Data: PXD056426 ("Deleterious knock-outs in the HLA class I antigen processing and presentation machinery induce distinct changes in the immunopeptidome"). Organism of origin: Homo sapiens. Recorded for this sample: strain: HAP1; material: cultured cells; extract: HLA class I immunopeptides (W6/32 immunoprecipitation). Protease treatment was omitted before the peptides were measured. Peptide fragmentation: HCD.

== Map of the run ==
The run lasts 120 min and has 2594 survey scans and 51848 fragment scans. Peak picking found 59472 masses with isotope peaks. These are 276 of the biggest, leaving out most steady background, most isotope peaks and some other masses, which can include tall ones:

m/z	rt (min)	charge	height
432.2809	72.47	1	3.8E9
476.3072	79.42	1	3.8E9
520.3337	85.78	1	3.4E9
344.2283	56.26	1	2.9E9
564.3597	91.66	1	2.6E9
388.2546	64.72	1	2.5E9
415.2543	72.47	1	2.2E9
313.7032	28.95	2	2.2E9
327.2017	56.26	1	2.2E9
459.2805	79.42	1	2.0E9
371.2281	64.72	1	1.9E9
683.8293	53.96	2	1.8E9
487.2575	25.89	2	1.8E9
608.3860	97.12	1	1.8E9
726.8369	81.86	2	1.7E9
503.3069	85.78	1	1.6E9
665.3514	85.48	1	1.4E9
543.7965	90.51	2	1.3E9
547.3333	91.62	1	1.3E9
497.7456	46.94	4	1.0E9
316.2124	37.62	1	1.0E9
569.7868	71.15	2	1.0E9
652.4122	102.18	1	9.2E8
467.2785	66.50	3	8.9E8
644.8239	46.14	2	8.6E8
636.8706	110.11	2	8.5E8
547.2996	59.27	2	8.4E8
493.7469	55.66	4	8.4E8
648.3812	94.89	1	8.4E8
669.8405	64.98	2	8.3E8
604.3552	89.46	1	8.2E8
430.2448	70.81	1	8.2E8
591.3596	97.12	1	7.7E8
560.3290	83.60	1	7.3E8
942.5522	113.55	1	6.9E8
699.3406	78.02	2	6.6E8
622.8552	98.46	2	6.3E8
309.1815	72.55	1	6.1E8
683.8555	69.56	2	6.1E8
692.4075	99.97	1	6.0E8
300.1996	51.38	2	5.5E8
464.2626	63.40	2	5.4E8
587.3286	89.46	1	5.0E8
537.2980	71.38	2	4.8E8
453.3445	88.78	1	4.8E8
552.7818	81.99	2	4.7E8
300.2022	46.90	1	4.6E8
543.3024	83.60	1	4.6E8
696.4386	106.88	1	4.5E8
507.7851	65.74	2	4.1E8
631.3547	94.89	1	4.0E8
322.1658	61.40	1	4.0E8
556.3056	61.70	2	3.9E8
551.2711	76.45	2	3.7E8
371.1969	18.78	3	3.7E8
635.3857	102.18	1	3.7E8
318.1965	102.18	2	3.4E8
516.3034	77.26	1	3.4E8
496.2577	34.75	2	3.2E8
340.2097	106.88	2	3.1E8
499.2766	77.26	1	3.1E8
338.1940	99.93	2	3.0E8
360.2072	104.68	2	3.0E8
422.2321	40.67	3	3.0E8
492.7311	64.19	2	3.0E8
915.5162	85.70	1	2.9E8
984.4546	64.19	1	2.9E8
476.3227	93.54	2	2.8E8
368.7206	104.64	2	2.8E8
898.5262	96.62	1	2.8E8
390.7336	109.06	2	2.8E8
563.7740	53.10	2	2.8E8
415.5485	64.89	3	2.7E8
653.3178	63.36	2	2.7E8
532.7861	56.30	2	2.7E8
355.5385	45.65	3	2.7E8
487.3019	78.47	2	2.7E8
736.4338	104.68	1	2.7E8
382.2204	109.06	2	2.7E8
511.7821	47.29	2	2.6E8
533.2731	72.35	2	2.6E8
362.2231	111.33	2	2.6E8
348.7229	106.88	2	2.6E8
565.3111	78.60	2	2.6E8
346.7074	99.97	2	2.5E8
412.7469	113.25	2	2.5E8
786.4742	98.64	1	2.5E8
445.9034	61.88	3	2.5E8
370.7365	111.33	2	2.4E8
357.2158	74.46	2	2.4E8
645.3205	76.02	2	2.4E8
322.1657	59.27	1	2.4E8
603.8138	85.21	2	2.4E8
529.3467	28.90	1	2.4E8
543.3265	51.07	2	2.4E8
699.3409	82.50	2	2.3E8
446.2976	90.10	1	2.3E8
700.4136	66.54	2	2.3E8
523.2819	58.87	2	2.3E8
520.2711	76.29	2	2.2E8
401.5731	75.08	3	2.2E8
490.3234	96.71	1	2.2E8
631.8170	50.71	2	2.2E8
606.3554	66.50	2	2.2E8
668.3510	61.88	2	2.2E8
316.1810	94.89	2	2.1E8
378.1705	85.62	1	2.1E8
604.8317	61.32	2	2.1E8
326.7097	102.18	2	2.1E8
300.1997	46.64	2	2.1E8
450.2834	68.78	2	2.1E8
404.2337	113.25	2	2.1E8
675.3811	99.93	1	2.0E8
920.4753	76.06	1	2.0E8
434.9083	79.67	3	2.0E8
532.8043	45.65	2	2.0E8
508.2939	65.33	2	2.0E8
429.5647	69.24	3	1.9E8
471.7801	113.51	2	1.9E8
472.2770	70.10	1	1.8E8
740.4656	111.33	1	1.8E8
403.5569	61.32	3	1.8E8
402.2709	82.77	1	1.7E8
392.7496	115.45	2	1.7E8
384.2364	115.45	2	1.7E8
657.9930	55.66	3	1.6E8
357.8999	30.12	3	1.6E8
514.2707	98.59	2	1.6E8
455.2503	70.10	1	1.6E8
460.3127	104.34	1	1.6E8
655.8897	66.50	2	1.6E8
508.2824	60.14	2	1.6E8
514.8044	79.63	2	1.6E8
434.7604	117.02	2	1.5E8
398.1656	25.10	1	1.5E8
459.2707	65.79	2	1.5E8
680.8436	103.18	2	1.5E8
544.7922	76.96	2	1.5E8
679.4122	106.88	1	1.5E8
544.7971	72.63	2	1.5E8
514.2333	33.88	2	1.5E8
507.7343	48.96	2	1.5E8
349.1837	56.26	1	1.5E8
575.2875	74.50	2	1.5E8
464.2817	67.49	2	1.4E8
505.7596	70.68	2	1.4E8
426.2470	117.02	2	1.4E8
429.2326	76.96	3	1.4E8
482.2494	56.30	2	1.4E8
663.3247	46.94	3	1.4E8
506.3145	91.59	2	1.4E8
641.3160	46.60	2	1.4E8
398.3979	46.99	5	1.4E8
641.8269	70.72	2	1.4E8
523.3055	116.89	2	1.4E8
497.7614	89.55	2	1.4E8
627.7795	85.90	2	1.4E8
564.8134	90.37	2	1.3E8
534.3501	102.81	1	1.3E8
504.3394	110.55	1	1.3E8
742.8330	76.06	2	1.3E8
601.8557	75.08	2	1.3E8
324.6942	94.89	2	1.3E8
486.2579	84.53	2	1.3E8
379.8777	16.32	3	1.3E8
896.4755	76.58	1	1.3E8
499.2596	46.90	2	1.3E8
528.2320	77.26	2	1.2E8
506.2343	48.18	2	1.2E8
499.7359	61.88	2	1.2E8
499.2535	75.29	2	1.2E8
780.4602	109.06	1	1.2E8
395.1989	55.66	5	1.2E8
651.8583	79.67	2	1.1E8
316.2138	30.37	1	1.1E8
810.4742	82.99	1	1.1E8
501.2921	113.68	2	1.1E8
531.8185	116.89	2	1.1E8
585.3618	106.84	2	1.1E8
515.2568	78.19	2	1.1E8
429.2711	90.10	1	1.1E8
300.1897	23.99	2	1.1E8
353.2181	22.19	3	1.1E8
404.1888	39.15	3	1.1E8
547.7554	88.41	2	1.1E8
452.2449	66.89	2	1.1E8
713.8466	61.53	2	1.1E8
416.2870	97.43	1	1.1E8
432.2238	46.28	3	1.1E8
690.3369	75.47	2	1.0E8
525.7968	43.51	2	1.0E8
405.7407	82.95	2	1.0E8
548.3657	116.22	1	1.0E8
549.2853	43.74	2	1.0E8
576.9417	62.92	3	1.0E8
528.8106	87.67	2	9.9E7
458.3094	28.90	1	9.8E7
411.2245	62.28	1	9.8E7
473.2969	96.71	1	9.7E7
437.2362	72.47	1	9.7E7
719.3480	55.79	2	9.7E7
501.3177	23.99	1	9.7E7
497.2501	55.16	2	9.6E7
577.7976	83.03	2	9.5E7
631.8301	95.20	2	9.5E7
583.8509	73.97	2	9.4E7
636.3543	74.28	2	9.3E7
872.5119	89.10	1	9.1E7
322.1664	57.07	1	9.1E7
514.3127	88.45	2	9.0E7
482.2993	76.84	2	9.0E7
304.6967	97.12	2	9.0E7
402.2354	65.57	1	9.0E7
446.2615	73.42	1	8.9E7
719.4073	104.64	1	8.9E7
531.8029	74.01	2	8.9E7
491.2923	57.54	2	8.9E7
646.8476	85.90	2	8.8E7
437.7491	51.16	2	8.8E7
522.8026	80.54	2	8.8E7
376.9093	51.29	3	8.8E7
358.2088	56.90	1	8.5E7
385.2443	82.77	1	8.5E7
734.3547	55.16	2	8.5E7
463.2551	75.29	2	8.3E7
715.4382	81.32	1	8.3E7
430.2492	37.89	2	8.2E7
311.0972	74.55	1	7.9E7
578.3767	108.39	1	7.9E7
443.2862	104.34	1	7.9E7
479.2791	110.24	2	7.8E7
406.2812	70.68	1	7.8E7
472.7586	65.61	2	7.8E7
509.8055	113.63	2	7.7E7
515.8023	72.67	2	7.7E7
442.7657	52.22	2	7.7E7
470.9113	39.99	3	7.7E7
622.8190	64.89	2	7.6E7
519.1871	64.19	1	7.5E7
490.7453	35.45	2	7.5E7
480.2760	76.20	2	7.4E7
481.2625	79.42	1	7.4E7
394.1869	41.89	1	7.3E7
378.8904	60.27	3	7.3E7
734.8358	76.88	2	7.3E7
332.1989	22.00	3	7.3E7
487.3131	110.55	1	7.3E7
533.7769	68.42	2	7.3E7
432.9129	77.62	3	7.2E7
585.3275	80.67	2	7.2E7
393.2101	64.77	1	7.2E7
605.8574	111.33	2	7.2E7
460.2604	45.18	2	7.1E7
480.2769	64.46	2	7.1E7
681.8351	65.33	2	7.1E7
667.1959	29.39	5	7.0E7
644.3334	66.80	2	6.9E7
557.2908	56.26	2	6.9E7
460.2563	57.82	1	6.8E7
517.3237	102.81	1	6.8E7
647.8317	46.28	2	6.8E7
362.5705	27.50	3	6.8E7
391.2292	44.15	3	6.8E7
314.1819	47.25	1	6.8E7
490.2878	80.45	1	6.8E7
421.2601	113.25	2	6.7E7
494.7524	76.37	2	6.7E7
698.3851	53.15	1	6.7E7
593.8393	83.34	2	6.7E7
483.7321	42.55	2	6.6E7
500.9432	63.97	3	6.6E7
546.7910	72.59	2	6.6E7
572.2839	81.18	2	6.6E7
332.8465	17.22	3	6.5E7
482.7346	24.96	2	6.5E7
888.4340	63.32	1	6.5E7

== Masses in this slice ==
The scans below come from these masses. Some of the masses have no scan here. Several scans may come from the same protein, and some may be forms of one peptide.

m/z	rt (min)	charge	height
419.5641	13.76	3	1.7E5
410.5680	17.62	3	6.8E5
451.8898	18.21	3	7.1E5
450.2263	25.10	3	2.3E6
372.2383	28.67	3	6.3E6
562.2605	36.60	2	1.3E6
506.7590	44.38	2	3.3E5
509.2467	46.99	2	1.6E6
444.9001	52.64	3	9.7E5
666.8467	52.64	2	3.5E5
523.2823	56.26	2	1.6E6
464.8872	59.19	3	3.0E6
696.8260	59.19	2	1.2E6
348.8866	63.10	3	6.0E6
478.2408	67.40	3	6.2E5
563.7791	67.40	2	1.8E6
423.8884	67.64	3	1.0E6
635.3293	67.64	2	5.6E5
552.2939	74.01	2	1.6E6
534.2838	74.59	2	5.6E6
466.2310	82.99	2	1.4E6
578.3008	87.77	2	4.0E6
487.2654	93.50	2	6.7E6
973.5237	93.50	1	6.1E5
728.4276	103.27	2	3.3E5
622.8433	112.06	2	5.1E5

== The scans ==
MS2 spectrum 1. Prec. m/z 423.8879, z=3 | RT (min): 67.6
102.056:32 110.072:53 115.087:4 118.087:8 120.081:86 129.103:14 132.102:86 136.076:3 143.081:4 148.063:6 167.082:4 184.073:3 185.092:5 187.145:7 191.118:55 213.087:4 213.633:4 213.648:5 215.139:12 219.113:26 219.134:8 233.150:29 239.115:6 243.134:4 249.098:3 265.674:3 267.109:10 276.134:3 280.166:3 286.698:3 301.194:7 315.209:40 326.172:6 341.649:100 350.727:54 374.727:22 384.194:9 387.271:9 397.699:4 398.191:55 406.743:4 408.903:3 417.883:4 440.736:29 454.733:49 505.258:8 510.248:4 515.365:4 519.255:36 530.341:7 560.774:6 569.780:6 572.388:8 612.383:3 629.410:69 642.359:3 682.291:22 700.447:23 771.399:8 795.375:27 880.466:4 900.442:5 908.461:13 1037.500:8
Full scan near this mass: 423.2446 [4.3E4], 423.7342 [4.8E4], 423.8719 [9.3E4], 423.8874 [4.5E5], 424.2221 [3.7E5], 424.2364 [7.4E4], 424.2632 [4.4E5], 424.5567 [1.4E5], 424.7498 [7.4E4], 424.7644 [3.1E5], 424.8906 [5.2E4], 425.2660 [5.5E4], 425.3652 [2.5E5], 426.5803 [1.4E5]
Top candidate: HESRGDILETL (99%)
From: Mitotic deacetylase-associated SANT domain protein (MIDEAS, Q6PJG2)
Explained peaks:
Imm-E: 102.056
Imm-H: 110.072
y1: 132.102
y2-18: 215.139
y2: 233.150
a2: 239.115
int(LE): 243.134
b2-18: 249.098
b2: 267.109
b6^2: 341.649
b7^2: 398.191
parent-18^3: 417.883
b8^2: 454.733
b4: 510.248
b9^2: 519.255
b10-18^2: 560.774
b10^2: 569.780
b6: 682.291
b7: 795.375
a8: 880.466
b8: 908.461
b9: 1037.500

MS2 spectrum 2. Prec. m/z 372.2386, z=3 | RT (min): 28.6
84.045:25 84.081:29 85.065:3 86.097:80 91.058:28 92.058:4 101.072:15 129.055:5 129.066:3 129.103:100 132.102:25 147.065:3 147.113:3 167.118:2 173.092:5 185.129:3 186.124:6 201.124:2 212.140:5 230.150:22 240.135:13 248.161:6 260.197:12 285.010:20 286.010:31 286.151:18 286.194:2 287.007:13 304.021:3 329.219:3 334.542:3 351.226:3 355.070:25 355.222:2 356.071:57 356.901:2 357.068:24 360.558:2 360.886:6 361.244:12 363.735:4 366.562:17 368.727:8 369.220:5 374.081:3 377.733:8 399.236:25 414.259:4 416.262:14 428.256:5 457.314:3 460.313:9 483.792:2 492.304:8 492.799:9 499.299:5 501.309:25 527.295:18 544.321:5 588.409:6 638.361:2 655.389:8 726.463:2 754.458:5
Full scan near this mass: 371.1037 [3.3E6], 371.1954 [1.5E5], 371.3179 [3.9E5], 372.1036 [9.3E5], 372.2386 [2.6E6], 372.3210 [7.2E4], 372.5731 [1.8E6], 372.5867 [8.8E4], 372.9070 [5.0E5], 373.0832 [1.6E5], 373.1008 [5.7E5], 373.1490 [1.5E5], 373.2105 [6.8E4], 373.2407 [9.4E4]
Top candidate: REIQKVTKL (99%)
From: Cytoplasmic dynein 1 heavy chain 1 (DYNC1H1, Q14204)
Explained peaks:
Imm-E-18: 84.045
Imm-K-17: 84.081
Imm-L/I: 86.097
Imm-Q: 101.072
y1: 132.102
y2: 260.197
b2: 286.151
y5-17^2: 286.194
int(KVT): 329.219
y3: 361.244
parent-17^3: 366.562
b6-18^2: 368.727
b6-17^2: 369.220
b6^2: 377.733
b3: 399.236
b7^2: 428.256
int(KVTK): 457.314
y4: 460.313
b8-17^2: 483.792
b8^2: 492.304
a4: 499.299
b4: 527.295
y5: 588.409
b5-17: 638.361
b5: 655.389
a6: 726.463
b6: 754.458

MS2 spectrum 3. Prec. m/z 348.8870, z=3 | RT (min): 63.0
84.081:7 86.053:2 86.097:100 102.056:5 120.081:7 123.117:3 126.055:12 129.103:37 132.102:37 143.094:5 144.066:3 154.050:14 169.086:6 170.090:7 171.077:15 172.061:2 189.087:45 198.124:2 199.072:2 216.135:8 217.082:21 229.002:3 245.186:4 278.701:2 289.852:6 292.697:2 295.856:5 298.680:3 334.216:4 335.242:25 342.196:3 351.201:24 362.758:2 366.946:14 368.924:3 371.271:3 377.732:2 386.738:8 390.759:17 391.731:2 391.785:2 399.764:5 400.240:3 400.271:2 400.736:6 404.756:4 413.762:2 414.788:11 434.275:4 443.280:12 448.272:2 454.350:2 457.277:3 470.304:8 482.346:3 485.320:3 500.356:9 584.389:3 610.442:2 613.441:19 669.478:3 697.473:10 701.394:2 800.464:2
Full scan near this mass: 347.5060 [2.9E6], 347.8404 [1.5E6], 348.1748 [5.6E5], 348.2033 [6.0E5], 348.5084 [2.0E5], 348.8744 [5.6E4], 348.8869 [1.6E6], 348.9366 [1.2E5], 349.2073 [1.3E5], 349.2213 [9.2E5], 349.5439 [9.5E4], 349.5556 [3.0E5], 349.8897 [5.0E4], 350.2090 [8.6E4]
Top candidate: KISRLLDSL (40%); or KSGGTQLKLI (20%)
From: Plasma protease C1 inhibitor (SERPING1, P05155), if the peptide is right
Explained peaks under the best match:
Imm-K-17: 84.081
Imm-L/I: 86.097
y1: 132.102
b7-18^2: 404.756
b7^2: 413.762
b8-18^2: 448.272
b8^2: 457.277
b4: 485.320

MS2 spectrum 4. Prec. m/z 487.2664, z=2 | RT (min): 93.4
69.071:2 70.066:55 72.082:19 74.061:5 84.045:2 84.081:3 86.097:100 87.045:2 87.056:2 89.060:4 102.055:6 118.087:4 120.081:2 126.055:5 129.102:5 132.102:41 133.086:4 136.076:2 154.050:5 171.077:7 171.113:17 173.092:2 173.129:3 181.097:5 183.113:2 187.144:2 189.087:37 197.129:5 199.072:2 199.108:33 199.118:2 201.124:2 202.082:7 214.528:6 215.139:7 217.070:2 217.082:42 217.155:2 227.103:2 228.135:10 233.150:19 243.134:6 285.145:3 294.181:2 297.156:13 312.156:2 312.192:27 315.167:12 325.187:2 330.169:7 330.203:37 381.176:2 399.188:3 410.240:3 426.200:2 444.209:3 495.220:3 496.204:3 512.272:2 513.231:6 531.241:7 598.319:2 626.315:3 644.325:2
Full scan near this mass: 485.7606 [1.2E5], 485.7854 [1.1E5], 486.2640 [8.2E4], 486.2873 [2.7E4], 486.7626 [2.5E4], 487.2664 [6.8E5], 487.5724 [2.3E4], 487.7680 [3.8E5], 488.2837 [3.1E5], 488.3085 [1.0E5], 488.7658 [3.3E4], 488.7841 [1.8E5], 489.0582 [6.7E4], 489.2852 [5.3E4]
Top candidate: SEINSLPTI (99%)
From: Nucleolar protein 10 (NOL10, Q9BSC4)
Explained peaks:
Imm-P: 70.066
Imm-T: 74.061
Imm-E-18: 84.045
Imm-L/I: 86.097
Imm-N: 87.056
Imm-E: 102.055
y1: 132.102
int(PT-28): 171.113
int(SL-28): 173.129
int(PT-18): 181.097
int(SL-18): 183.113
a2: 189.087
b2-18: 199.072
int(PT): 199.108
int(SL): 201.124
int(NS): 202.082
y2-18: 215.139
b2: 217.082
int(IN): 228.135
y2: 233.150
int(EI): 243.134
int(INS-18): 297.156
b3-18: 312.156
y3-18: 312.192
int(INS): 315.167
b3: 330.169
y3: 330.203
b4-18: 426.200
b4: 444.209
b5-18: 513.231
b5: 531.241
b6-18: 626.315
b6: 644.325

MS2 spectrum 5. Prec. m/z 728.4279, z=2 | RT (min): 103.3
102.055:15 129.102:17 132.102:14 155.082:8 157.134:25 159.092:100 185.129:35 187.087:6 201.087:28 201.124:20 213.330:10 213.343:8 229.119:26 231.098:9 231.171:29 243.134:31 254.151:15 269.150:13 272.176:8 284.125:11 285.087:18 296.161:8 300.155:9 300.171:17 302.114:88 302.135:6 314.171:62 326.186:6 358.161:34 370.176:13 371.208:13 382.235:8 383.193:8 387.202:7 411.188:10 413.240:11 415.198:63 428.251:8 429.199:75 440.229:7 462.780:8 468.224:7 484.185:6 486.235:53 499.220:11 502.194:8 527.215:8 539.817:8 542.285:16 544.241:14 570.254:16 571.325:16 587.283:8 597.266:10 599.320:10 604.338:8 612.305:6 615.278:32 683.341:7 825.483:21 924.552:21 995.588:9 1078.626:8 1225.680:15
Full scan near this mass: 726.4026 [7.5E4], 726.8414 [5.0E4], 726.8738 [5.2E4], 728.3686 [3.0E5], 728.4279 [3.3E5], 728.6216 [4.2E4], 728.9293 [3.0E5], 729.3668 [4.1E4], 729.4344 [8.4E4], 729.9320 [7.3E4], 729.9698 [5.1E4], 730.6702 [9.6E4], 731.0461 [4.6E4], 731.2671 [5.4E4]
Top candidate: KEAVLNGLVATEVL (90%)
From: ATP synthase F(0) complex subunit g, mitochondrial (ATP5MG, O75964)
Explained peaks:
Imm-E: 102.055
y1: 132.102
y2: 231.171
b4: 428.251
b9^2: 462.780
b11-18^2: 539.817
b12-18^2: 604.338
b8: 825.483
b9: 924.552
b10: 995.588
b11-18: 1078.626
b12: 1225.680

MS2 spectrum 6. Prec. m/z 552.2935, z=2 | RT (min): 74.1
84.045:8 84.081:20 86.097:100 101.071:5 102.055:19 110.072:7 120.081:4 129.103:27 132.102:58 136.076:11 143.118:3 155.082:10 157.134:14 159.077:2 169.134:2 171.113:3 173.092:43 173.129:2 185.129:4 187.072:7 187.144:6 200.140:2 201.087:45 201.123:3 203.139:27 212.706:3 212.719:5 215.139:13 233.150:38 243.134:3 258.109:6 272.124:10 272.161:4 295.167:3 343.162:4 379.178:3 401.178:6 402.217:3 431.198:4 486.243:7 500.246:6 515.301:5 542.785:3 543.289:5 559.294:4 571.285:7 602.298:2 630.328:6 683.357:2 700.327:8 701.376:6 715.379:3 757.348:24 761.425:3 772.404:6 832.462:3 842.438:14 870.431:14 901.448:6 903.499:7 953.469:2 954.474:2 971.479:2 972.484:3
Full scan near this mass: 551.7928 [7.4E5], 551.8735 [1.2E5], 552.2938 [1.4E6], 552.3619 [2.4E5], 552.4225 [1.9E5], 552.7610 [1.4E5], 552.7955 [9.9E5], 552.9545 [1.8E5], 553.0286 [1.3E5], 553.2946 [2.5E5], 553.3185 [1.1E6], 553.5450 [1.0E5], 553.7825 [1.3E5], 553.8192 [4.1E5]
Top candidate: AEAAKMLGEAL (99%)
From: Prohibitin-2 (PHB2, Q99623)
Explained peaks:
Imm-E-18: 84.045
Imm-K-17: 84.081
Imm-L/I: 86.097
Imm-E: 102.055
y1: 132.102
int(LG-28): 143.118
int(GE-28): 159.077
int(LG): 171.113
a2: 173.092
y2-18: 185.129
int(GE): 187.072
int(AK): 200.140
b2: 201.087
y2: 203.139
int(GEA): 258.109
b3: 272.124
b4: 343.162
int(AAKM): 402.217
int(MLGE): 431.198
parent-18^2: 543.289
b6: 602.298
b7: 715.379
y7: 761.425
b8: 772.404
y8: 832.462
b9: 901.448
y9: 903.499
b10-18: 954.474
b10: 972.484

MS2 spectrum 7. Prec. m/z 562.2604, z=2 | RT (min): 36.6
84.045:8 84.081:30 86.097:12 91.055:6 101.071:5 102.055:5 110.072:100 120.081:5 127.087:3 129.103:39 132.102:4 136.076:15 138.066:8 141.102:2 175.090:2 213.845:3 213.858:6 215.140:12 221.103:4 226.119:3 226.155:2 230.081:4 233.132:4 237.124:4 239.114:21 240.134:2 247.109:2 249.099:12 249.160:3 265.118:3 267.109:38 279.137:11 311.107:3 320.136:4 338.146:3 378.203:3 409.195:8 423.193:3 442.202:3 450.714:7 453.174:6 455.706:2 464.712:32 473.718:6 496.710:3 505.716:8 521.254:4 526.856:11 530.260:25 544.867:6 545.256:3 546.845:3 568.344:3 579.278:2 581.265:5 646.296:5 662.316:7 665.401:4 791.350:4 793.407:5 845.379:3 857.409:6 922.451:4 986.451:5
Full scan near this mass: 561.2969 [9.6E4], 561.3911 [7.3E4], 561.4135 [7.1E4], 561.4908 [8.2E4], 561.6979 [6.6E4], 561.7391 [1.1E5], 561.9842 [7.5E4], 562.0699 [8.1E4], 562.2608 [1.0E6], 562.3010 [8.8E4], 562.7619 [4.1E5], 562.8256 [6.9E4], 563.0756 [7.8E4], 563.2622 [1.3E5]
Top candidate: HEADKTYM[+15.9949]L (99%)
From: TIP41-like protein (TIPRL, O75663)
Explained peaks:
Imm-E-18: 84.045
Imm-K-17: 84.081
Imm-L/I: 86.097
Imm-E: 102.055
Imm-H: 110.072
y1: 132.102
Imm-Y: 136.076
y2-64: 215.140
int(TY-28): 237.124
a2: 239.114
int(TY-18): 247.109
b2-18: 249.099
int(TY): 265.118
b2: 267.109
y2: 279.137
int(YM[+15.9949]): 311.107
b3-18: 320.136
b3: 338.146
y3-64: 378.203
b7^2: 423.193
y3: 442.202
b4: 453.174
b8^2: 496.710
parent-64^2: 530.260
b5: 581.265
y7-64: 793.407
b7: 845.379
y7: 857.409
y8-64: 922.451
y8: 986.451

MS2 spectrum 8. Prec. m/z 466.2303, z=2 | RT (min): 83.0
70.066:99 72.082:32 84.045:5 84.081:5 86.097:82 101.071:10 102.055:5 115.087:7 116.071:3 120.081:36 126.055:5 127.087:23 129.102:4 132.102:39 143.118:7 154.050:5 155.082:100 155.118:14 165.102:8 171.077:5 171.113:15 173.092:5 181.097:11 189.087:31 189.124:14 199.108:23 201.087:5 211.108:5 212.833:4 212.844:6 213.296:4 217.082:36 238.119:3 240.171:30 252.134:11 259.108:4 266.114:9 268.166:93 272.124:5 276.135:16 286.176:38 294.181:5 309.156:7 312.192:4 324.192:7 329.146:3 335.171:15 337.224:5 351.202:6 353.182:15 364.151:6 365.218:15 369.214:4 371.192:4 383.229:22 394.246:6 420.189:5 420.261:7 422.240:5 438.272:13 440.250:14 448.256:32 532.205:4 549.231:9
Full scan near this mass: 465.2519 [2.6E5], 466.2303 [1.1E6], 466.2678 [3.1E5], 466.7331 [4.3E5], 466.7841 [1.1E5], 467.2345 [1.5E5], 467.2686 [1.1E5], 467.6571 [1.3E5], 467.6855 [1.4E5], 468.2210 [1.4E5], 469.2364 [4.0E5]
Top candidate: SEFQGPPGL (99%)
From: Serine/threonine-protein kinase LMTK1 (AATK, Q6ZMQ8)
Explained peaks:
Imm-P: 70.066
Imm-E-18: 84.045
Imm-L/I: 86.097
Imm-Q: 101.071
Imm-E: 102.055
Imm-F: 120.081
y1: 132.102
y2-18: 171.113
a2: 189.087
y2: 189.124
b2: 217.082
int(GPP): 252.134
y3-18: 268.166
y3: 286.176
int(GPPG): 309.156
b3: 364.151
y4-18: 365.218
y4: 383.229
y5: 440.250
b5-17: 532.205
b5: 549.231

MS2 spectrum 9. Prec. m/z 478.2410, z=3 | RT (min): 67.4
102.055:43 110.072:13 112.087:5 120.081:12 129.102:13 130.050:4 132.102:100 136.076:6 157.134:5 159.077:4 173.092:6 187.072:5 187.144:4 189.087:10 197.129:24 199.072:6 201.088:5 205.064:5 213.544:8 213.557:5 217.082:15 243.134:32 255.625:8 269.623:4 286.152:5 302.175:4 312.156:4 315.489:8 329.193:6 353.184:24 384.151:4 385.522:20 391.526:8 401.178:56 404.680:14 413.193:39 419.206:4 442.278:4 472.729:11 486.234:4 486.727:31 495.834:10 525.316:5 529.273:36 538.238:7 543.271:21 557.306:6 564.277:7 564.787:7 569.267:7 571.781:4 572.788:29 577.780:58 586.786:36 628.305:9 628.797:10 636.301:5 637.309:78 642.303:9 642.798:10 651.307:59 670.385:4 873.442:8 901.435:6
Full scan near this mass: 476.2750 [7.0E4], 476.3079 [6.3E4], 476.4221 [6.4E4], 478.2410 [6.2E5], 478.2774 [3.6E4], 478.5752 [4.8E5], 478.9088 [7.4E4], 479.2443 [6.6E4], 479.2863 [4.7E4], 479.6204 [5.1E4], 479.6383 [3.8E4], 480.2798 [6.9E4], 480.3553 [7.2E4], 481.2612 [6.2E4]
Top candidate: REDHMRFISEL (99%)
From: Cytoplasmic FMR1-interacting protein 1 (CYFIP1, Q7L576)
Explained peaks:
Imm-E: 102.055
Imm-H: 110.072
Imm-R-17: 112.087
Imm-F: 120.081
y1: 132.102
int(SE-28): 189.087
int(SE-18): 199.072
int(SE): 217.082
y2-18: 243.134
b4^2: 269.623
b2: 286.152
b3-17: 384.151
b3: 401.178
b6-17^2: 404.680
b6^2: 413.193
b7^2: 486.727
b4: 538.238
b8^2: 543.271
b9-18^2: 577.780
b9^2: 586.786
b10-18^2: 642.303
b10-17^2: 642.798
b10^2: 651.307

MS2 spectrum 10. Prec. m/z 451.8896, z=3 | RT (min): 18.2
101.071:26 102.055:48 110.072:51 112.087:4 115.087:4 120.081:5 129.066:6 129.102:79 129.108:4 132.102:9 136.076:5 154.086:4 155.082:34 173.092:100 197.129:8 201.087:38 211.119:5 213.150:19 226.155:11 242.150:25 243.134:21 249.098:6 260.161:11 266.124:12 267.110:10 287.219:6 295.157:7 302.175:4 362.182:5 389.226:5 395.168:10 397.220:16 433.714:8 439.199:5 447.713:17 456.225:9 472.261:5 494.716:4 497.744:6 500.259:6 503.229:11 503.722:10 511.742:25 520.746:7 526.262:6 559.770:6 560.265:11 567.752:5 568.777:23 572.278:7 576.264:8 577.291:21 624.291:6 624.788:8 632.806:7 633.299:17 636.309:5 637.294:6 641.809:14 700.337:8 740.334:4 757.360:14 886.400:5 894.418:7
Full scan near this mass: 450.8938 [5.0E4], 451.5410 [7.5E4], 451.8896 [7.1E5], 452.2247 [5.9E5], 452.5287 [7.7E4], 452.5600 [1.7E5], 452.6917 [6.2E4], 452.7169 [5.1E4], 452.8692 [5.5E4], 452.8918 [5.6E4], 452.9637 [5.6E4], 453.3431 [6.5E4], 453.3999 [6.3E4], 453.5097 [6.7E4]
Top candidate: AEARGSQQEHQL (99%)
From: Pericentrin (PCNT, O95613)
Explained peaks:
Imm-Q: 101.071
Imm-E: 102.055
Imm-H: 110.072
Imm-R-17: 112.087
y1: 132.102
a2: 173.092
b2: 201.087
y2-18: 242.150
y2-17: 243.134
int(EH-18): 249.098
y2: 260.161
int(HQ): 266.124
int(EH): 267.110
int(QEH): 395.168
y3: 397.220
y4: 526.262
y10-17^2: 568.777
b6: 572.278
y10^2: 577.291
y11-18^2: 632.806
y11-17^2: 633.299
y5-18: 636.309
y5-17: 637.294
y11^2: 641.809
b7: 700.337

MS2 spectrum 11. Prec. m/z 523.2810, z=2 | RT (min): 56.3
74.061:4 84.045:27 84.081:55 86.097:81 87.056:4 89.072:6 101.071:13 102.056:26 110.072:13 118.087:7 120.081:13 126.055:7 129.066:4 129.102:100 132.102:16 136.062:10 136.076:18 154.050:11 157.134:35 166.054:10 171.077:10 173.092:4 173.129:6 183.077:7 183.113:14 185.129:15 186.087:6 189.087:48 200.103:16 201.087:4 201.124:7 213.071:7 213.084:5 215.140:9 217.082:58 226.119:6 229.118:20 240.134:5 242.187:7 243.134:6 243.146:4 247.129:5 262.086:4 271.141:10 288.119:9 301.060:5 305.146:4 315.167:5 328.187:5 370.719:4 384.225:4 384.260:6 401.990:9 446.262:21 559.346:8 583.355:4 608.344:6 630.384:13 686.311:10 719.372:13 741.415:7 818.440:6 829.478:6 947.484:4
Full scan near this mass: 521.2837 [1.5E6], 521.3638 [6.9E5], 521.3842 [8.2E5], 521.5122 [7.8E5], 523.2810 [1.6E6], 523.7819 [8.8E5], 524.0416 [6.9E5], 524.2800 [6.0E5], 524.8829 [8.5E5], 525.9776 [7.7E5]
Top candidate: SEAQAIKADL (99%)
From: Cytoplasmic dynein 1 heavy chain 1 (DYNC1H1, Q14204)
Explained peaks:
Imm-E-18: 84.045
Imm-K-17: 84.081
Imm-L/I: 86.097
Imm-Q: 101.071
Imm-E: 102.056
y1: 132.102
a2: 189.087
b2: 217.082
y2-18: 229.118
y2: 247.129
int(AQA): 271.141
b3: 288.119
int(KAD): 315.167
y7-18^2: 370.719
int(AQAI): 384.225
int(AIKA): 384.260
y4: 446.262
y5: 559.346
y6: 630.384
y7-17: 741.415
y8: 829.478

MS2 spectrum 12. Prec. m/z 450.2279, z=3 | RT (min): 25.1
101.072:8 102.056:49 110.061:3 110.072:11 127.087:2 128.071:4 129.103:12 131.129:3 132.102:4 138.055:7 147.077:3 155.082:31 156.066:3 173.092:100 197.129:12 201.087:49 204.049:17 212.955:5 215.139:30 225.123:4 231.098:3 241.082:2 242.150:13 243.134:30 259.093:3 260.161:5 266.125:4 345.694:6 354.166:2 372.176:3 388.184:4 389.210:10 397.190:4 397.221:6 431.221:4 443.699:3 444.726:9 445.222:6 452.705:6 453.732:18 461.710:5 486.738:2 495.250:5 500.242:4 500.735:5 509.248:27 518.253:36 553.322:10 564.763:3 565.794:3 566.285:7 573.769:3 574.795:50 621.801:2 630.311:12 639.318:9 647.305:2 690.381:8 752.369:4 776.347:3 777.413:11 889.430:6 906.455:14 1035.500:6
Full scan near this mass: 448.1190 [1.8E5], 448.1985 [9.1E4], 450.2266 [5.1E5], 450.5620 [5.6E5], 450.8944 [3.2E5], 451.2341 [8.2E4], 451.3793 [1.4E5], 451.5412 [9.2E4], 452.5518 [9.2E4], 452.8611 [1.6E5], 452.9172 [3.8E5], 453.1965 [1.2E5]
Top candidate: AELEESHRHQL (99%)
From: Pericentrin (PCNT, O95613)
Explained peaks:
Imm-Q: 101.072
Imm-E: 102.056
Imm-H: 110.072
y1: 132.102
a2: 173.092
b2: 201.087
int(EE-28): 231.098
int(EE-18): 241.082
y2-18: 242.150
y2-17: 243.134
int(EE): 259.093
y2: 260.161
int(HQ): 266.125
y5^2: 345.694
int(ELE-18): 354.166
int(ELE): 372.176
y6^2: 389.210
y3: 397.221
y7-18^2: 444.726
y7-17^2: 445.222
y7^2: 453.732
y8-18^2: 509.248
y8^2: 518.253
y4: 553.322
y9-18^2: 565.794
y9-17^2: 566.285
y9^2: 574.795
y10-18^2: 630.311
y10^2: 639.318
y5: 690.381
y6: 777.413
y7-17: 889.430
y7: 906.455
y8: 1035.500

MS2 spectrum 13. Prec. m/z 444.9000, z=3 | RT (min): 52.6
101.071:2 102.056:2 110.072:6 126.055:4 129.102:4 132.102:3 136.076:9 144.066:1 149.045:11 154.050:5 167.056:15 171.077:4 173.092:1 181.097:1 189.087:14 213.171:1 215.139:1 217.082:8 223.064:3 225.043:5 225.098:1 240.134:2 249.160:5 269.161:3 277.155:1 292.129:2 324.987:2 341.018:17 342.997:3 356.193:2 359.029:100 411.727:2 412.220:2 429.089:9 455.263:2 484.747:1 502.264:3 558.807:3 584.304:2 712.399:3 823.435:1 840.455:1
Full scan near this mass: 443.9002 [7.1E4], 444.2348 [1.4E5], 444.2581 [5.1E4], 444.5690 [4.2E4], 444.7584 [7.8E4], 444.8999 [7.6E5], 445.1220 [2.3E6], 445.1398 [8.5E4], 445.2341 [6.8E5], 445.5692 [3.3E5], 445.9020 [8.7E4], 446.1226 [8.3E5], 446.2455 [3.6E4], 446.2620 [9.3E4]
Top candidate: SELYQKEVSHL (99%)
From: DNA polymerase delta catalytic subunit (POLD1, P28340)
Explained peaks:
Imm-Q: 101.071
Imm-E: 102.056
Imm-H: 110.072
y1: 132.102
Imm-Y: 136.076
a2: 189.087
b2: 217.082
y2: 269.161
y3: 356.193
y7-18^2: 411.727
y7-17^2: 412.220
y4: 455.263
y8^2: 502.264
y9^2: 558.807
y5: 584.304
y6: 712.399
y7-17: 823.435
y7: 840.455

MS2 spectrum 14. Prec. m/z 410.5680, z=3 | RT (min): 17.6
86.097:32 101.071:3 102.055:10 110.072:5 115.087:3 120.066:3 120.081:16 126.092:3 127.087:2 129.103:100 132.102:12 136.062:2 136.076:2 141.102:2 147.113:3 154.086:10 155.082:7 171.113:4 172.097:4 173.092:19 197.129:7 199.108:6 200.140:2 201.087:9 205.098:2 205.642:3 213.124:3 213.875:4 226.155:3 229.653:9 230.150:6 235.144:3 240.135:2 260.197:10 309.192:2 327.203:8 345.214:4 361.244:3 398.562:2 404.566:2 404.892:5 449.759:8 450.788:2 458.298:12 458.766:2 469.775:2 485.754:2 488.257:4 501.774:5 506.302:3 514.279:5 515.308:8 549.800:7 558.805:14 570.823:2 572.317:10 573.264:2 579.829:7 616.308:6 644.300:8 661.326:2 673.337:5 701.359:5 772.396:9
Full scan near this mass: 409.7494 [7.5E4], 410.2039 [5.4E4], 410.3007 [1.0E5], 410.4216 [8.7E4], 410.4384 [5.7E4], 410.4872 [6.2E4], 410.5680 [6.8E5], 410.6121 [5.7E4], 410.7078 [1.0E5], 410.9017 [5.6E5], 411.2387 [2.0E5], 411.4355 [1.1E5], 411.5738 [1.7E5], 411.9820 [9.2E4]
Top candidate: AEERSAKPTKL (99%)
From: E3 ubiquitin-protein ligase TRIP12 (TRIP12, Q14669)
Explained peaks:
Imm-L/I: 86.097
Imm-E: 102.055
y1: 132.102
a2: 173.092
b2: 201.087
y4^2: 229.653
y2: 260.197
int(KPT-18): 309.192
int(KPT): 327.203
y3: 361.244
parent-18^3: 404.566
parent-17^3: 404.892
y8^2: 450.788
y4: 458.298
b9^2: 485.754
y9-18^2: 506.302
y9^2: 515.308
b10^2: 549.800
y10-18^2: 570.823
b5: 573.264
y10^2: 579.829
a6: 616.308
b6: 644.300
b7: 772.396

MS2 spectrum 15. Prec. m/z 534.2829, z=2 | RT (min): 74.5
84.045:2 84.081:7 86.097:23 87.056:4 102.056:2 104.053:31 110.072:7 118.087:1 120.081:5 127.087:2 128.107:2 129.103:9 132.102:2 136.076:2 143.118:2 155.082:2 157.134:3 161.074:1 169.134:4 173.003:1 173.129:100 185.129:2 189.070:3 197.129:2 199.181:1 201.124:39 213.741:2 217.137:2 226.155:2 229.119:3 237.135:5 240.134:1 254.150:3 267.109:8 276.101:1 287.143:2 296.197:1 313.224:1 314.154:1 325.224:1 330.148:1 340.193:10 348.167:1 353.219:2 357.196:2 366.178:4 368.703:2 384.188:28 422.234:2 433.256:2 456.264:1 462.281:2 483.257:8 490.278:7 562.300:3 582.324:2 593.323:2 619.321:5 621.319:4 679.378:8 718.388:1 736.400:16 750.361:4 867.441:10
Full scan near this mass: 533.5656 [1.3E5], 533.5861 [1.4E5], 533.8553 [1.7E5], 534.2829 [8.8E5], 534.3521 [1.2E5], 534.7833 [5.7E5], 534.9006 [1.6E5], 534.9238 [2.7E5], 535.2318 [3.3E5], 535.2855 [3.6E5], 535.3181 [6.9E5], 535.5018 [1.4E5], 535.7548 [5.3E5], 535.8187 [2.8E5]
Top candidate: SLMGPVVHEV (99%)
From: Pericentrin (PCNT, O95613)
Explained peaks:
Imm-E-18: 84.045
Imm-L/I: 86.097
Imm-E: 102.056
Imm-M: 104.053
Imm-H: 110.072
y1: 118.087
int(GP-28): 127.087
int(GP): 155.082
int(MG-28): 161.074
int(PV-28): 169.134
a2: 173.129
int(MG): 189.070
int(PV): 197.129
b2: 201.124
y2-18: 229.119
int(VH): 237.135
int(GPV): 254.150
int(HE): 267.109
int(PVV): 296.197
b3-18: 314.154
y6^2: 340.193
int(GPVV): 353.219
y3-18: 366.178
y7^2: 368.703
y3: 384.188
int(PVVH): 433.256
y4: 483.257
int(PVVHE): 562.300
y5: 582.324
y6: 679.378
y7-18: 718.388
y7: 736.400
y8: 867.441

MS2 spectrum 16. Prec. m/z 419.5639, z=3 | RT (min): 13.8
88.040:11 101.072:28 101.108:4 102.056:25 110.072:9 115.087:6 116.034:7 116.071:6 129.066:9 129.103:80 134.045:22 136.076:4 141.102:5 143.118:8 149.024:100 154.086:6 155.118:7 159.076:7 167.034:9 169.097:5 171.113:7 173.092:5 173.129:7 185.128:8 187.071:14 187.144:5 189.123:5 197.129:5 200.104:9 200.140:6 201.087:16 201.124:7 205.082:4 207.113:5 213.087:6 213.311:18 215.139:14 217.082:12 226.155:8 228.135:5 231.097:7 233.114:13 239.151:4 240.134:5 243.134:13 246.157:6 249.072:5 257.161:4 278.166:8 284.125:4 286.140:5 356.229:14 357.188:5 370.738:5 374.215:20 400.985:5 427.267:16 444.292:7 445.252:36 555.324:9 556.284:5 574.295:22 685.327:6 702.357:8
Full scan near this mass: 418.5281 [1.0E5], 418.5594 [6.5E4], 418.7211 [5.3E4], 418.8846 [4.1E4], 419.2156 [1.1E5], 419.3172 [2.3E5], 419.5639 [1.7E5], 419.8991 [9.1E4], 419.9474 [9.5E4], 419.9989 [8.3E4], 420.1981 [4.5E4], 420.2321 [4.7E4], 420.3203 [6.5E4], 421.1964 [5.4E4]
Top candidate: KQVAQQEAQRA (99%)
From: Prohibitin-2 (PHB2, Q99623)
Explained peaks:
Imm-Q: 101.072
a1: 101.108
Imm-E: 102.056
b2-18: 239.151
b2-17: 240.134
y2: 246.157
b2: 257.161
b5^2: 278.166
b3: 356.229
y3-17: 357.188
y3: 374.215
b4: 427.267
y4: 445.252
b5: 555.324
y5-18: 556.284
y5: 574.295
y6-17: 685.327
y6: 702.357

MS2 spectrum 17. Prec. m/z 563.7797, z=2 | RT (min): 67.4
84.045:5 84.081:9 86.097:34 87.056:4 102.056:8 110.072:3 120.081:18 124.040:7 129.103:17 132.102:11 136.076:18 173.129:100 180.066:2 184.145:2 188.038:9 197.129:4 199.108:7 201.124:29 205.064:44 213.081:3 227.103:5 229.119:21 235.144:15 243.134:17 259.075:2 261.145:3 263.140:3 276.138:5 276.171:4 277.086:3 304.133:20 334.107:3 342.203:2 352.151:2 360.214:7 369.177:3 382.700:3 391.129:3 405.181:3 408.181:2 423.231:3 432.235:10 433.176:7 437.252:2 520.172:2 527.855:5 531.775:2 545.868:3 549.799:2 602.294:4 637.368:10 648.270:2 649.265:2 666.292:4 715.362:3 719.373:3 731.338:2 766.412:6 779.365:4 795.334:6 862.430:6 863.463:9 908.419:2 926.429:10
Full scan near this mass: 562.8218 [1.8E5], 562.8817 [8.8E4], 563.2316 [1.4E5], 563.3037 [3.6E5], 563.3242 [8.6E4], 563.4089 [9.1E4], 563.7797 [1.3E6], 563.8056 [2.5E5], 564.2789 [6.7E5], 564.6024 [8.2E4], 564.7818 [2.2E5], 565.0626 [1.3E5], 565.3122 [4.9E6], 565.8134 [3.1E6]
Top candidate: SLFKDQM[+15.9949]EL (99%)
From: Importin-8 (IPO8, O15397)
Explained peaks:
Imm-E-18: 84.045
Imm-K-17: 84.081
Imm-L/I: 86.097
Imm-E: 102.056
Imm-F: 120.081
y1: 132.102
a2: 173.129
b2: 201.124
y2-18: 243.134
int(M[+15.9949]E-18): 259.075
y2: 261.145
int(FK): 276.171
int(M[+15.9949]E): 277.086
int(DQM[+15.9949]): 391.129
y3: 408.181
int(DQM[+15.9949]E): 520.172
parent-64^2: 531.775
y6-64: 715.362
b6: 719.373
y6: 779.365
y7-64: 862.430
y7-18: 908.419
y7: 926.429

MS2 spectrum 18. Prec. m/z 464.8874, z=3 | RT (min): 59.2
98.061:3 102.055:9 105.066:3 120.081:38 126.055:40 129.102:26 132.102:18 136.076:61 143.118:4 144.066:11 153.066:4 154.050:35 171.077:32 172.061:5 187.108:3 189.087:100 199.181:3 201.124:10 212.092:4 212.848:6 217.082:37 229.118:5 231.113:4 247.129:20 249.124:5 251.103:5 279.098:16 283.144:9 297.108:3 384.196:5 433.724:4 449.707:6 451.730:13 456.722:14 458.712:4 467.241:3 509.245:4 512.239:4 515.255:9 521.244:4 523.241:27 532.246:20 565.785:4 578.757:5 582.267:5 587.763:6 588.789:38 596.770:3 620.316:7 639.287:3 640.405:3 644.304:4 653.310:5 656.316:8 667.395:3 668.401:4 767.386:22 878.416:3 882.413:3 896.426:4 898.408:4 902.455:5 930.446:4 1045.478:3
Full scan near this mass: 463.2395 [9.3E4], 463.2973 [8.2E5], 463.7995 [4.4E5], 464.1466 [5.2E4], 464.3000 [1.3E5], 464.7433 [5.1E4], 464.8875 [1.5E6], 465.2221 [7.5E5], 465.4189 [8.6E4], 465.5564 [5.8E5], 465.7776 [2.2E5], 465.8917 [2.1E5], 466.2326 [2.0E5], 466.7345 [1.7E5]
Top candidate: SEFYRDGKYDL (99%)
From: Gamma-enolase (ENO2, P09104)
Explained peaks:
Imm-E: 102.055
Imm-F: 120.081
y1: 132.102
Imm-Y: 136.076
a2: 189.087
b2: 217.082
y2-18: 229.118
y2: 247.129
int(YD-28): 251.103
int(YD): 279.098
y7^2: 433.724
int(FYR): 467.241
y8^2: 515.255
int(FYRD): 582.267
y9^2: 588.789
y10-18^2: 644.304
y10^2: 653.310

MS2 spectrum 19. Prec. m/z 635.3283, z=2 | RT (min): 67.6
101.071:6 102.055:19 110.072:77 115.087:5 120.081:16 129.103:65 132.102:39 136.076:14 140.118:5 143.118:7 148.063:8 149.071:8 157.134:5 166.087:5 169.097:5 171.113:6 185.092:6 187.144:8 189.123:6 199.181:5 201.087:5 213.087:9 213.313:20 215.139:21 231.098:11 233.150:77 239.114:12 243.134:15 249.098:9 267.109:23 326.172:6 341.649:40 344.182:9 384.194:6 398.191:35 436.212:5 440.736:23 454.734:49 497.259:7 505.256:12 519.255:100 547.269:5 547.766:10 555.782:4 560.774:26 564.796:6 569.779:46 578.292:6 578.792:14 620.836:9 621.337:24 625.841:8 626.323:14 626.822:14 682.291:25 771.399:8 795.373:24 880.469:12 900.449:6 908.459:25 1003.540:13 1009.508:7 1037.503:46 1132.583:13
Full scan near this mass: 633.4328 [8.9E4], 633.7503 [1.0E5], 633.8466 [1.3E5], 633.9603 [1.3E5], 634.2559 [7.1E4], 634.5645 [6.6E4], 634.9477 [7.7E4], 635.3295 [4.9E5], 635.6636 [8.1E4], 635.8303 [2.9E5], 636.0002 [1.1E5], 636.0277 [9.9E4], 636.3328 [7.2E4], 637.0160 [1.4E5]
Same neutral mass as scan 1, in a different charge state and at about the same time. Recurring here: that scan's b7^2, b8, b8^2, b9, b9^2, b10^2, y1 and y2.
Top candidate: HESRGDILETL (99%)
From: Mitotic deacetylase-associated SANT domain protein (MIDEAS, Q6PJG2)
Explained peaks:
Imm-E: 102.055
Imm-H: 110.072
y1: 132.102
int(ET-18): 213.087
y2-18: 215.139
int(ET): 231.098
y2: 233.150
a2: 239.114
int(LE): 243.134
b2-18: 249.098
b2: 267.109
b6^2: 341.649
y3-18: 344.182
b7^2: 398.191
b8^2: 454.734
b9^2: 519.255
b10-18^2: 560.774
b10^2: 569.779
parent-18^2: 626.323
parent-18^2+i: 626.822
b6: 682.291
b7: 795.373
a8: 880.469
b8: 908.459
y9: 1003.540
a9: 1009.508
b9: 1037.503
y10: 1132.583

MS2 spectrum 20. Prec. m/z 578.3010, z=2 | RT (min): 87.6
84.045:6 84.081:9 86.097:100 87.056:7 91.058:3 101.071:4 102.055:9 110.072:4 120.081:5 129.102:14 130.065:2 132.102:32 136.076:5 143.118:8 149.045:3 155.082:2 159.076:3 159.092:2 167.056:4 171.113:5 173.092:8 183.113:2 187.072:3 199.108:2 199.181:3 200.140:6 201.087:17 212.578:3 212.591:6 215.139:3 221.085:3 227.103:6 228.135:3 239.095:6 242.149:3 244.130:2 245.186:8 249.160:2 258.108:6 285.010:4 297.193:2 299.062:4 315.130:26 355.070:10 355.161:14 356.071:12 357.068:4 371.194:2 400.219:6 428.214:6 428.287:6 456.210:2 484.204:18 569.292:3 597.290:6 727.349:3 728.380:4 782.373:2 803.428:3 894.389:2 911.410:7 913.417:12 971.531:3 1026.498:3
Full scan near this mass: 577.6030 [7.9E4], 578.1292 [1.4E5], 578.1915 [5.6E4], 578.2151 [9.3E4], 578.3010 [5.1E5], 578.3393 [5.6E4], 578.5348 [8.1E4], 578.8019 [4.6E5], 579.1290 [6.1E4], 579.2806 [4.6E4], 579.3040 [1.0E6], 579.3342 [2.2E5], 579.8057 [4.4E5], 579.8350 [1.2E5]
Top candidate: AENLPEQEIL (99%)
From: Cytoplasmic dynein 1 heavy chain 1 (DYNC1H1, Q14204)
Explained peaks:
Imm-E-18: 84.045
Imm-L/I: 86.097
Imm-N: 87.056
Imm-Q: 101.071
Imm-E: 102.055
y1: 132.102
a2: 173.092
int(PE-28): 199.108
int(NL-28): 200.140
b2: 201.087
int(PE): 227.103
int(NL): 228.135
y2: 245.186
int(EQ): 258.108
b3: 315.130
int(PEQ): 355.161
int(QEI): 371.194
a4: 400.219
b4: 428.214
int(PEQE): 484.204
parent-18^2: 569.292
int(PEQEI): 597.290
y6: 728.380
b7: 782.373
b8-17: 894.389
b8: 911.410

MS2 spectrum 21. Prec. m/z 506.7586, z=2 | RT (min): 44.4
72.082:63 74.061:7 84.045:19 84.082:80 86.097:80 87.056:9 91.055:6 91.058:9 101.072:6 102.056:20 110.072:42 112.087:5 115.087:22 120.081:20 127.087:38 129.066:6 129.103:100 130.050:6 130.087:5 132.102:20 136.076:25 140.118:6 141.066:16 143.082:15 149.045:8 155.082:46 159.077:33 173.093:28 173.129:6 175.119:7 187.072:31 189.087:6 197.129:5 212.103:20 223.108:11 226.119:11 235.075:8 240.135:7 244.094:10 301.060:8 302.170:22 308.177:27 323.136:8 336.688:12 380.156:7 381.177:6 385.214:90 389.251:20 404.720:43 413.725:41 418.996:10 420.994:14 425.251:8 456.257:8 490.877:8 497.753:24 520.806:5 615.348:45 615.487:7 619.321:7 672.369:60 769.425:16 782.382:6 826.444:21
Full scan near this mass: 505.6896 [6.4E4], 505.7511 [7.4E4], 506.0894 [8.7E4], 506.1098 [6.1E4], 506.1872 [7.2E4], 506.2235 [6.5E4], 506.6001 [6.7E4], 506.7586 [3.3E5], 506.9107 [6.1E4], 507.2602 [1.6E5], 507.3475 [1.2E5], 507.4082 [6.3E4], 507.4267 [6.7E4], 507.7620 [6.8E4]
Top candidate: GEGPGPETRL (99%)
From: Serine/threonine-protein kinase LMTK1 (AATK, Q6ZMQ8)
Explained peaks:
Imm-T: 74.061
Imm-E-18: 84.045
Imm-L/I: 86.097
Imm-E: 102.056
Imm-R-17: 112.087
int(GP-28): 127.087
y1: 132.102
int(GP): 155.082
a2: 159.077
b2: 187.072
int(GPG): 212.103
b3: 244.094
y5^2: 308.177
b4-18: 323.136
y6^2: 336.688
b5-18: 380.156
int(PGPE): 381.177
y7^2: 385.214
y3: 389.251
y8-18^2: 404.720
y8^2: 413.725
parent-18^2: 497.753
y5: 615.348
y6: 672.369
y7: 769.425
y8: 826.444

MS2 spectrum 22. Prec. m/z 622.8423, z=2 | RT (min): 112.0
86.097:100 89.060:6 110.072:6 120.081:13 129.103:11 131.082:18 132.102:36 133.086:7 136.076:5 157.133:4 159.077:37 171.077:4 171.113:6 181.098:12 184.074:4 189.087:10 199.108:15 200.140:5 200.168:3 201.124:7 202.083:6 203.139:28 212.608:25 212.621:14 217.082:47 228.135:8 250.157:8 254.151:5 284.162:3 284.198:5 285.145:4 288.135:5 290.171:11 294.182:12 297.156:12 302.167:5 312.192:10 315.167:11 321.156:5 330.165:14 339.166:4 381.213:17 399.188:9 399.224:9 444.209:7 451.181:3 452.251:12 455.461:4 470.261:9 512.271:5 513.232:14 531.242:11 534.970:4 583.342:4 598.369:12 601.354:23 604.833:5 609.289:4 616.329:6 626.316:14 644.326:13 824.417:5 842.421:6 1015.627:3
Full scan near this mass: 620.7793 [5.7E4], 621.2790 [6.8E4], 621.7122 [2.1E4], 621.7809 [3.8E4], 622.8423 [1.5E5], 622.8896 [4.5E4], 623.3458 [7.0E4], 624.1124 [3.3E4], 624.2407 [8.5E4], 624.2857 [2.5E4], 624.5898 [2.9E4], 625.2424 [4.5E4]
Compared with scan 4, the neutral mass is about 271.15 Da heavier. Shared peaks include that scan's b2, b3, b4, b5, b6 and y1. Shifted by that mass: scan 4's y3 to 601.354 (y6 here).
Top candidate: SEINSLPTISAL (99%)
From: Nucleolar protein 10 (NOL10, Q9BSC4)
Explained peaks:
Imm-L/I: 86.097
int(SA-28): 131.082
y1: 132.102
int(SA): 159.077
int(PT-28): 171.113
int(PT-18): 181.098
int(NS-18): 184.074
a2: 189.087
int(PT): 199.108
int(IN-28): 200.140
int(SL): 201.124
int(NS): 202.083
y2: 203.139
b2: 217.082
int(IN): 228.135
y3: 290.171
int(LPT-18): 294.182
int(INS-18): 297.156
int(LPT): 312.192
int(INS): 315.167
b3: 330.165
int(SLPT): 399.224
b4: 444.209
int(PTISA): 470.261
b5-18: 513.232
b5: 531.242
y6-18: 583.342
y6: 601.354
a6: 616.329
b6-18: 626.316
b6: 644.326
b8-18: 824.417
b8: 842.421

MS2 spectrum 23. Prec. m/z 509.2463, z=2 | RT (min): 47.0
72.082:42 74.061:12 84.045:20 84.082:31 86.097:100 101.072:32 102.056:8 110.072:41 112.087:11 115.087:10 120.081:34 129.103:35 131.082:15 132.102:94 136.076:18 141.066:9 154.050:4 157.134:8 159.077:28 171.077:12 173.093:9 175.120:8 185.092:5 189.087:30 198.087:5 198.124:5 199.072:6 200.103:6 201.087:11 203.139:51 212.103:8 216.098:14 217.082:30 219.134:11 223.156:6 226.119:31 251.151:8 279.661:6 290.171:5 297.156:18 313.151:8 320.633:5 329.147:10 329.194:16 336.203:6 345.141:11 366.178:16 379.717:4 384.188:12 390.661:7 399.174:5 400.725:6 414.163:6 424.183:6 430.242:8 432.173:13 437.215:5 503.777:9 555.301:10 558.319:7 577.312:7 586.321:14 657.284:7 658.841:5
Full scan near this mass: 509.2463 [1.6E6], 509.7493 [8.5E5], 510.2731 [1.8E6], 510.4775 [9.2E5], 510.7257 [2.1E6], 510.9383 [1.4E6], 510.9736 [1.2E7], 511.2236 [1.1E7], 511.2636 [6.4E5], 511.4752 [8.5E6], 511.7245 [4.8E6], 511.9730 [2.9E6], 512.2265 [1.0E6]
Top candidate: SEQSPQASAL (99%)
From: Fanconi anemia group D2 protein (FANCD2, Q9BXW9)
Explained peaks:
Imm-E-18: 84.045
Imm-L/I: 86.097
Imm-Q: 101.072
Imm-E: 102.056
y1: 132.102
a2: 189.087
b2-18: 199.072
y2: 203.139
b2: 217.082
y3: 290.171
int(PQA): 297.156
int(QSP): 313.151
b3: 345.141
int(SPQA): 384.188
b4-18: 414.163
b4: 432.173
y6: 586.321
b6: 657.284

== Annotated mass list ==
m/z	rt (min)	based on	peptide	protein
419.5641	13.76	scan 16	KQVAQQEAQRA	PHB2
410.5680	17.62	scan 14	AEERSAKPTKL	TRIP12
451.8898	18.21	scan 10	AEARGSQQEHQL	PCNT
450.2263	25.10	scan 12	AELEESHRHQL	PCNT
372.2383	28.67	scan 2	REIQKVTKL	DYNC1H1
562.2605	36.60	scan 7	HEADKTYM[+15.9949]L	TIPRL
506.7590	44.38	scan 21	GEGPGPETRL	AATK
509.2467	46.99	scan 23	SEQSPQASAL	FANCD2
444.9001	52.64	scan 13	SELYQKEVSHL	POLD1
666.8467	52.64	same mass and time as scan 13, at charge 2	SELYQKEVSHL	POLD1
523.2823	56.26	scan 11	SEAQAIKADL	DYNC1H1
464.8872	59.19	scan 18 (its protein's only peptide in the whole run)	SEFYRDGKYDL	ENO2 (rests on one peptide)
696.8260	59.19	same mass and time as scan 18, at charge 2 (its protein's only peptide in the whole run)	SEFYRDGKYDL	ENO2 (rests on one peptide)
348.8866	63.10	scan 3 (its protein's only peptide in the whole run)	KISRLLDSL (only a guess)	SERPING1, if the peptide is right (rests on one peptide)
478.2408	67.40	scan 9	REDHMRFISEL	CYFIP1
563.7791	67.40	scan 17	SLFKDQM[+15.9949]EL	IPO8
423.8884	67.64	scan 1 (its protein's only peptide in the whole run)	HESRGDILETL	MIDEAS (rests on one peptide)
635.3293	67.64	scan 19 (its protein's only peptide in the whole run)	HESRGDILETL	MIDEAS (rests on one peptide)
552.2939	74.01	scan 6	AEAAKMLGEAL	PHB2
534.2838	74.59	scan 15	SLMGPVVHEV	PCNT
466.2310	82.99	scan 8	SEFQGPPGL	AATK
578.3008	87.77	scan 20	AENLPEQEIL	DYNC1H1
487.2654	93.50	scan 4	SEINSLPTI	NOL10
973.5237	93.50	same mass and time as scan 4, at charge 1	SEINSLPTI	NOL10
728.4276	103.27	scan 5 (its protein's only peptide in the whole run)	KEAVLNGLVATEVL	ATP5MG (rests on one peptide)
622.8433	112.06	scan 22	SEINSLPTISAL	NOL10

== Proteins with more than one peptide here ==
- Scans 2, 11 and 20: 3 peptides of Cytoplasmic dynein 1 heavy chain 1 (DYNC1H1, Q14204). These scans cover residues 254-262, 2128-2137 and 3456-3465 of its 4646 residues.
- Scans 4 and 22: 2 peptides of Nucleolar protein 10 (NOL10, Q9BSC4). These scans cover residues 225-236 of its 688 residues.
- Scans 6 and 16: 2 peptides of Prohibitin-2 (PHB2, Q99623). These scans cover residues 200-210 and 232-242 of its 299 residues.
- Scans 8 and 21: 2 peptides of Serine/threonine-protein kinase LMTK1 (AATK, Q6ZMQ8). These scans cover residues 970-979 and 1115-1123 of its 1374 residues.
- Scans 10, 12 and 15: 3 peptides of Pericentrin (PCNT, O95613). These scans cover residues 595-605, 1754-1763 and 2549-2560 of its 3336 residues.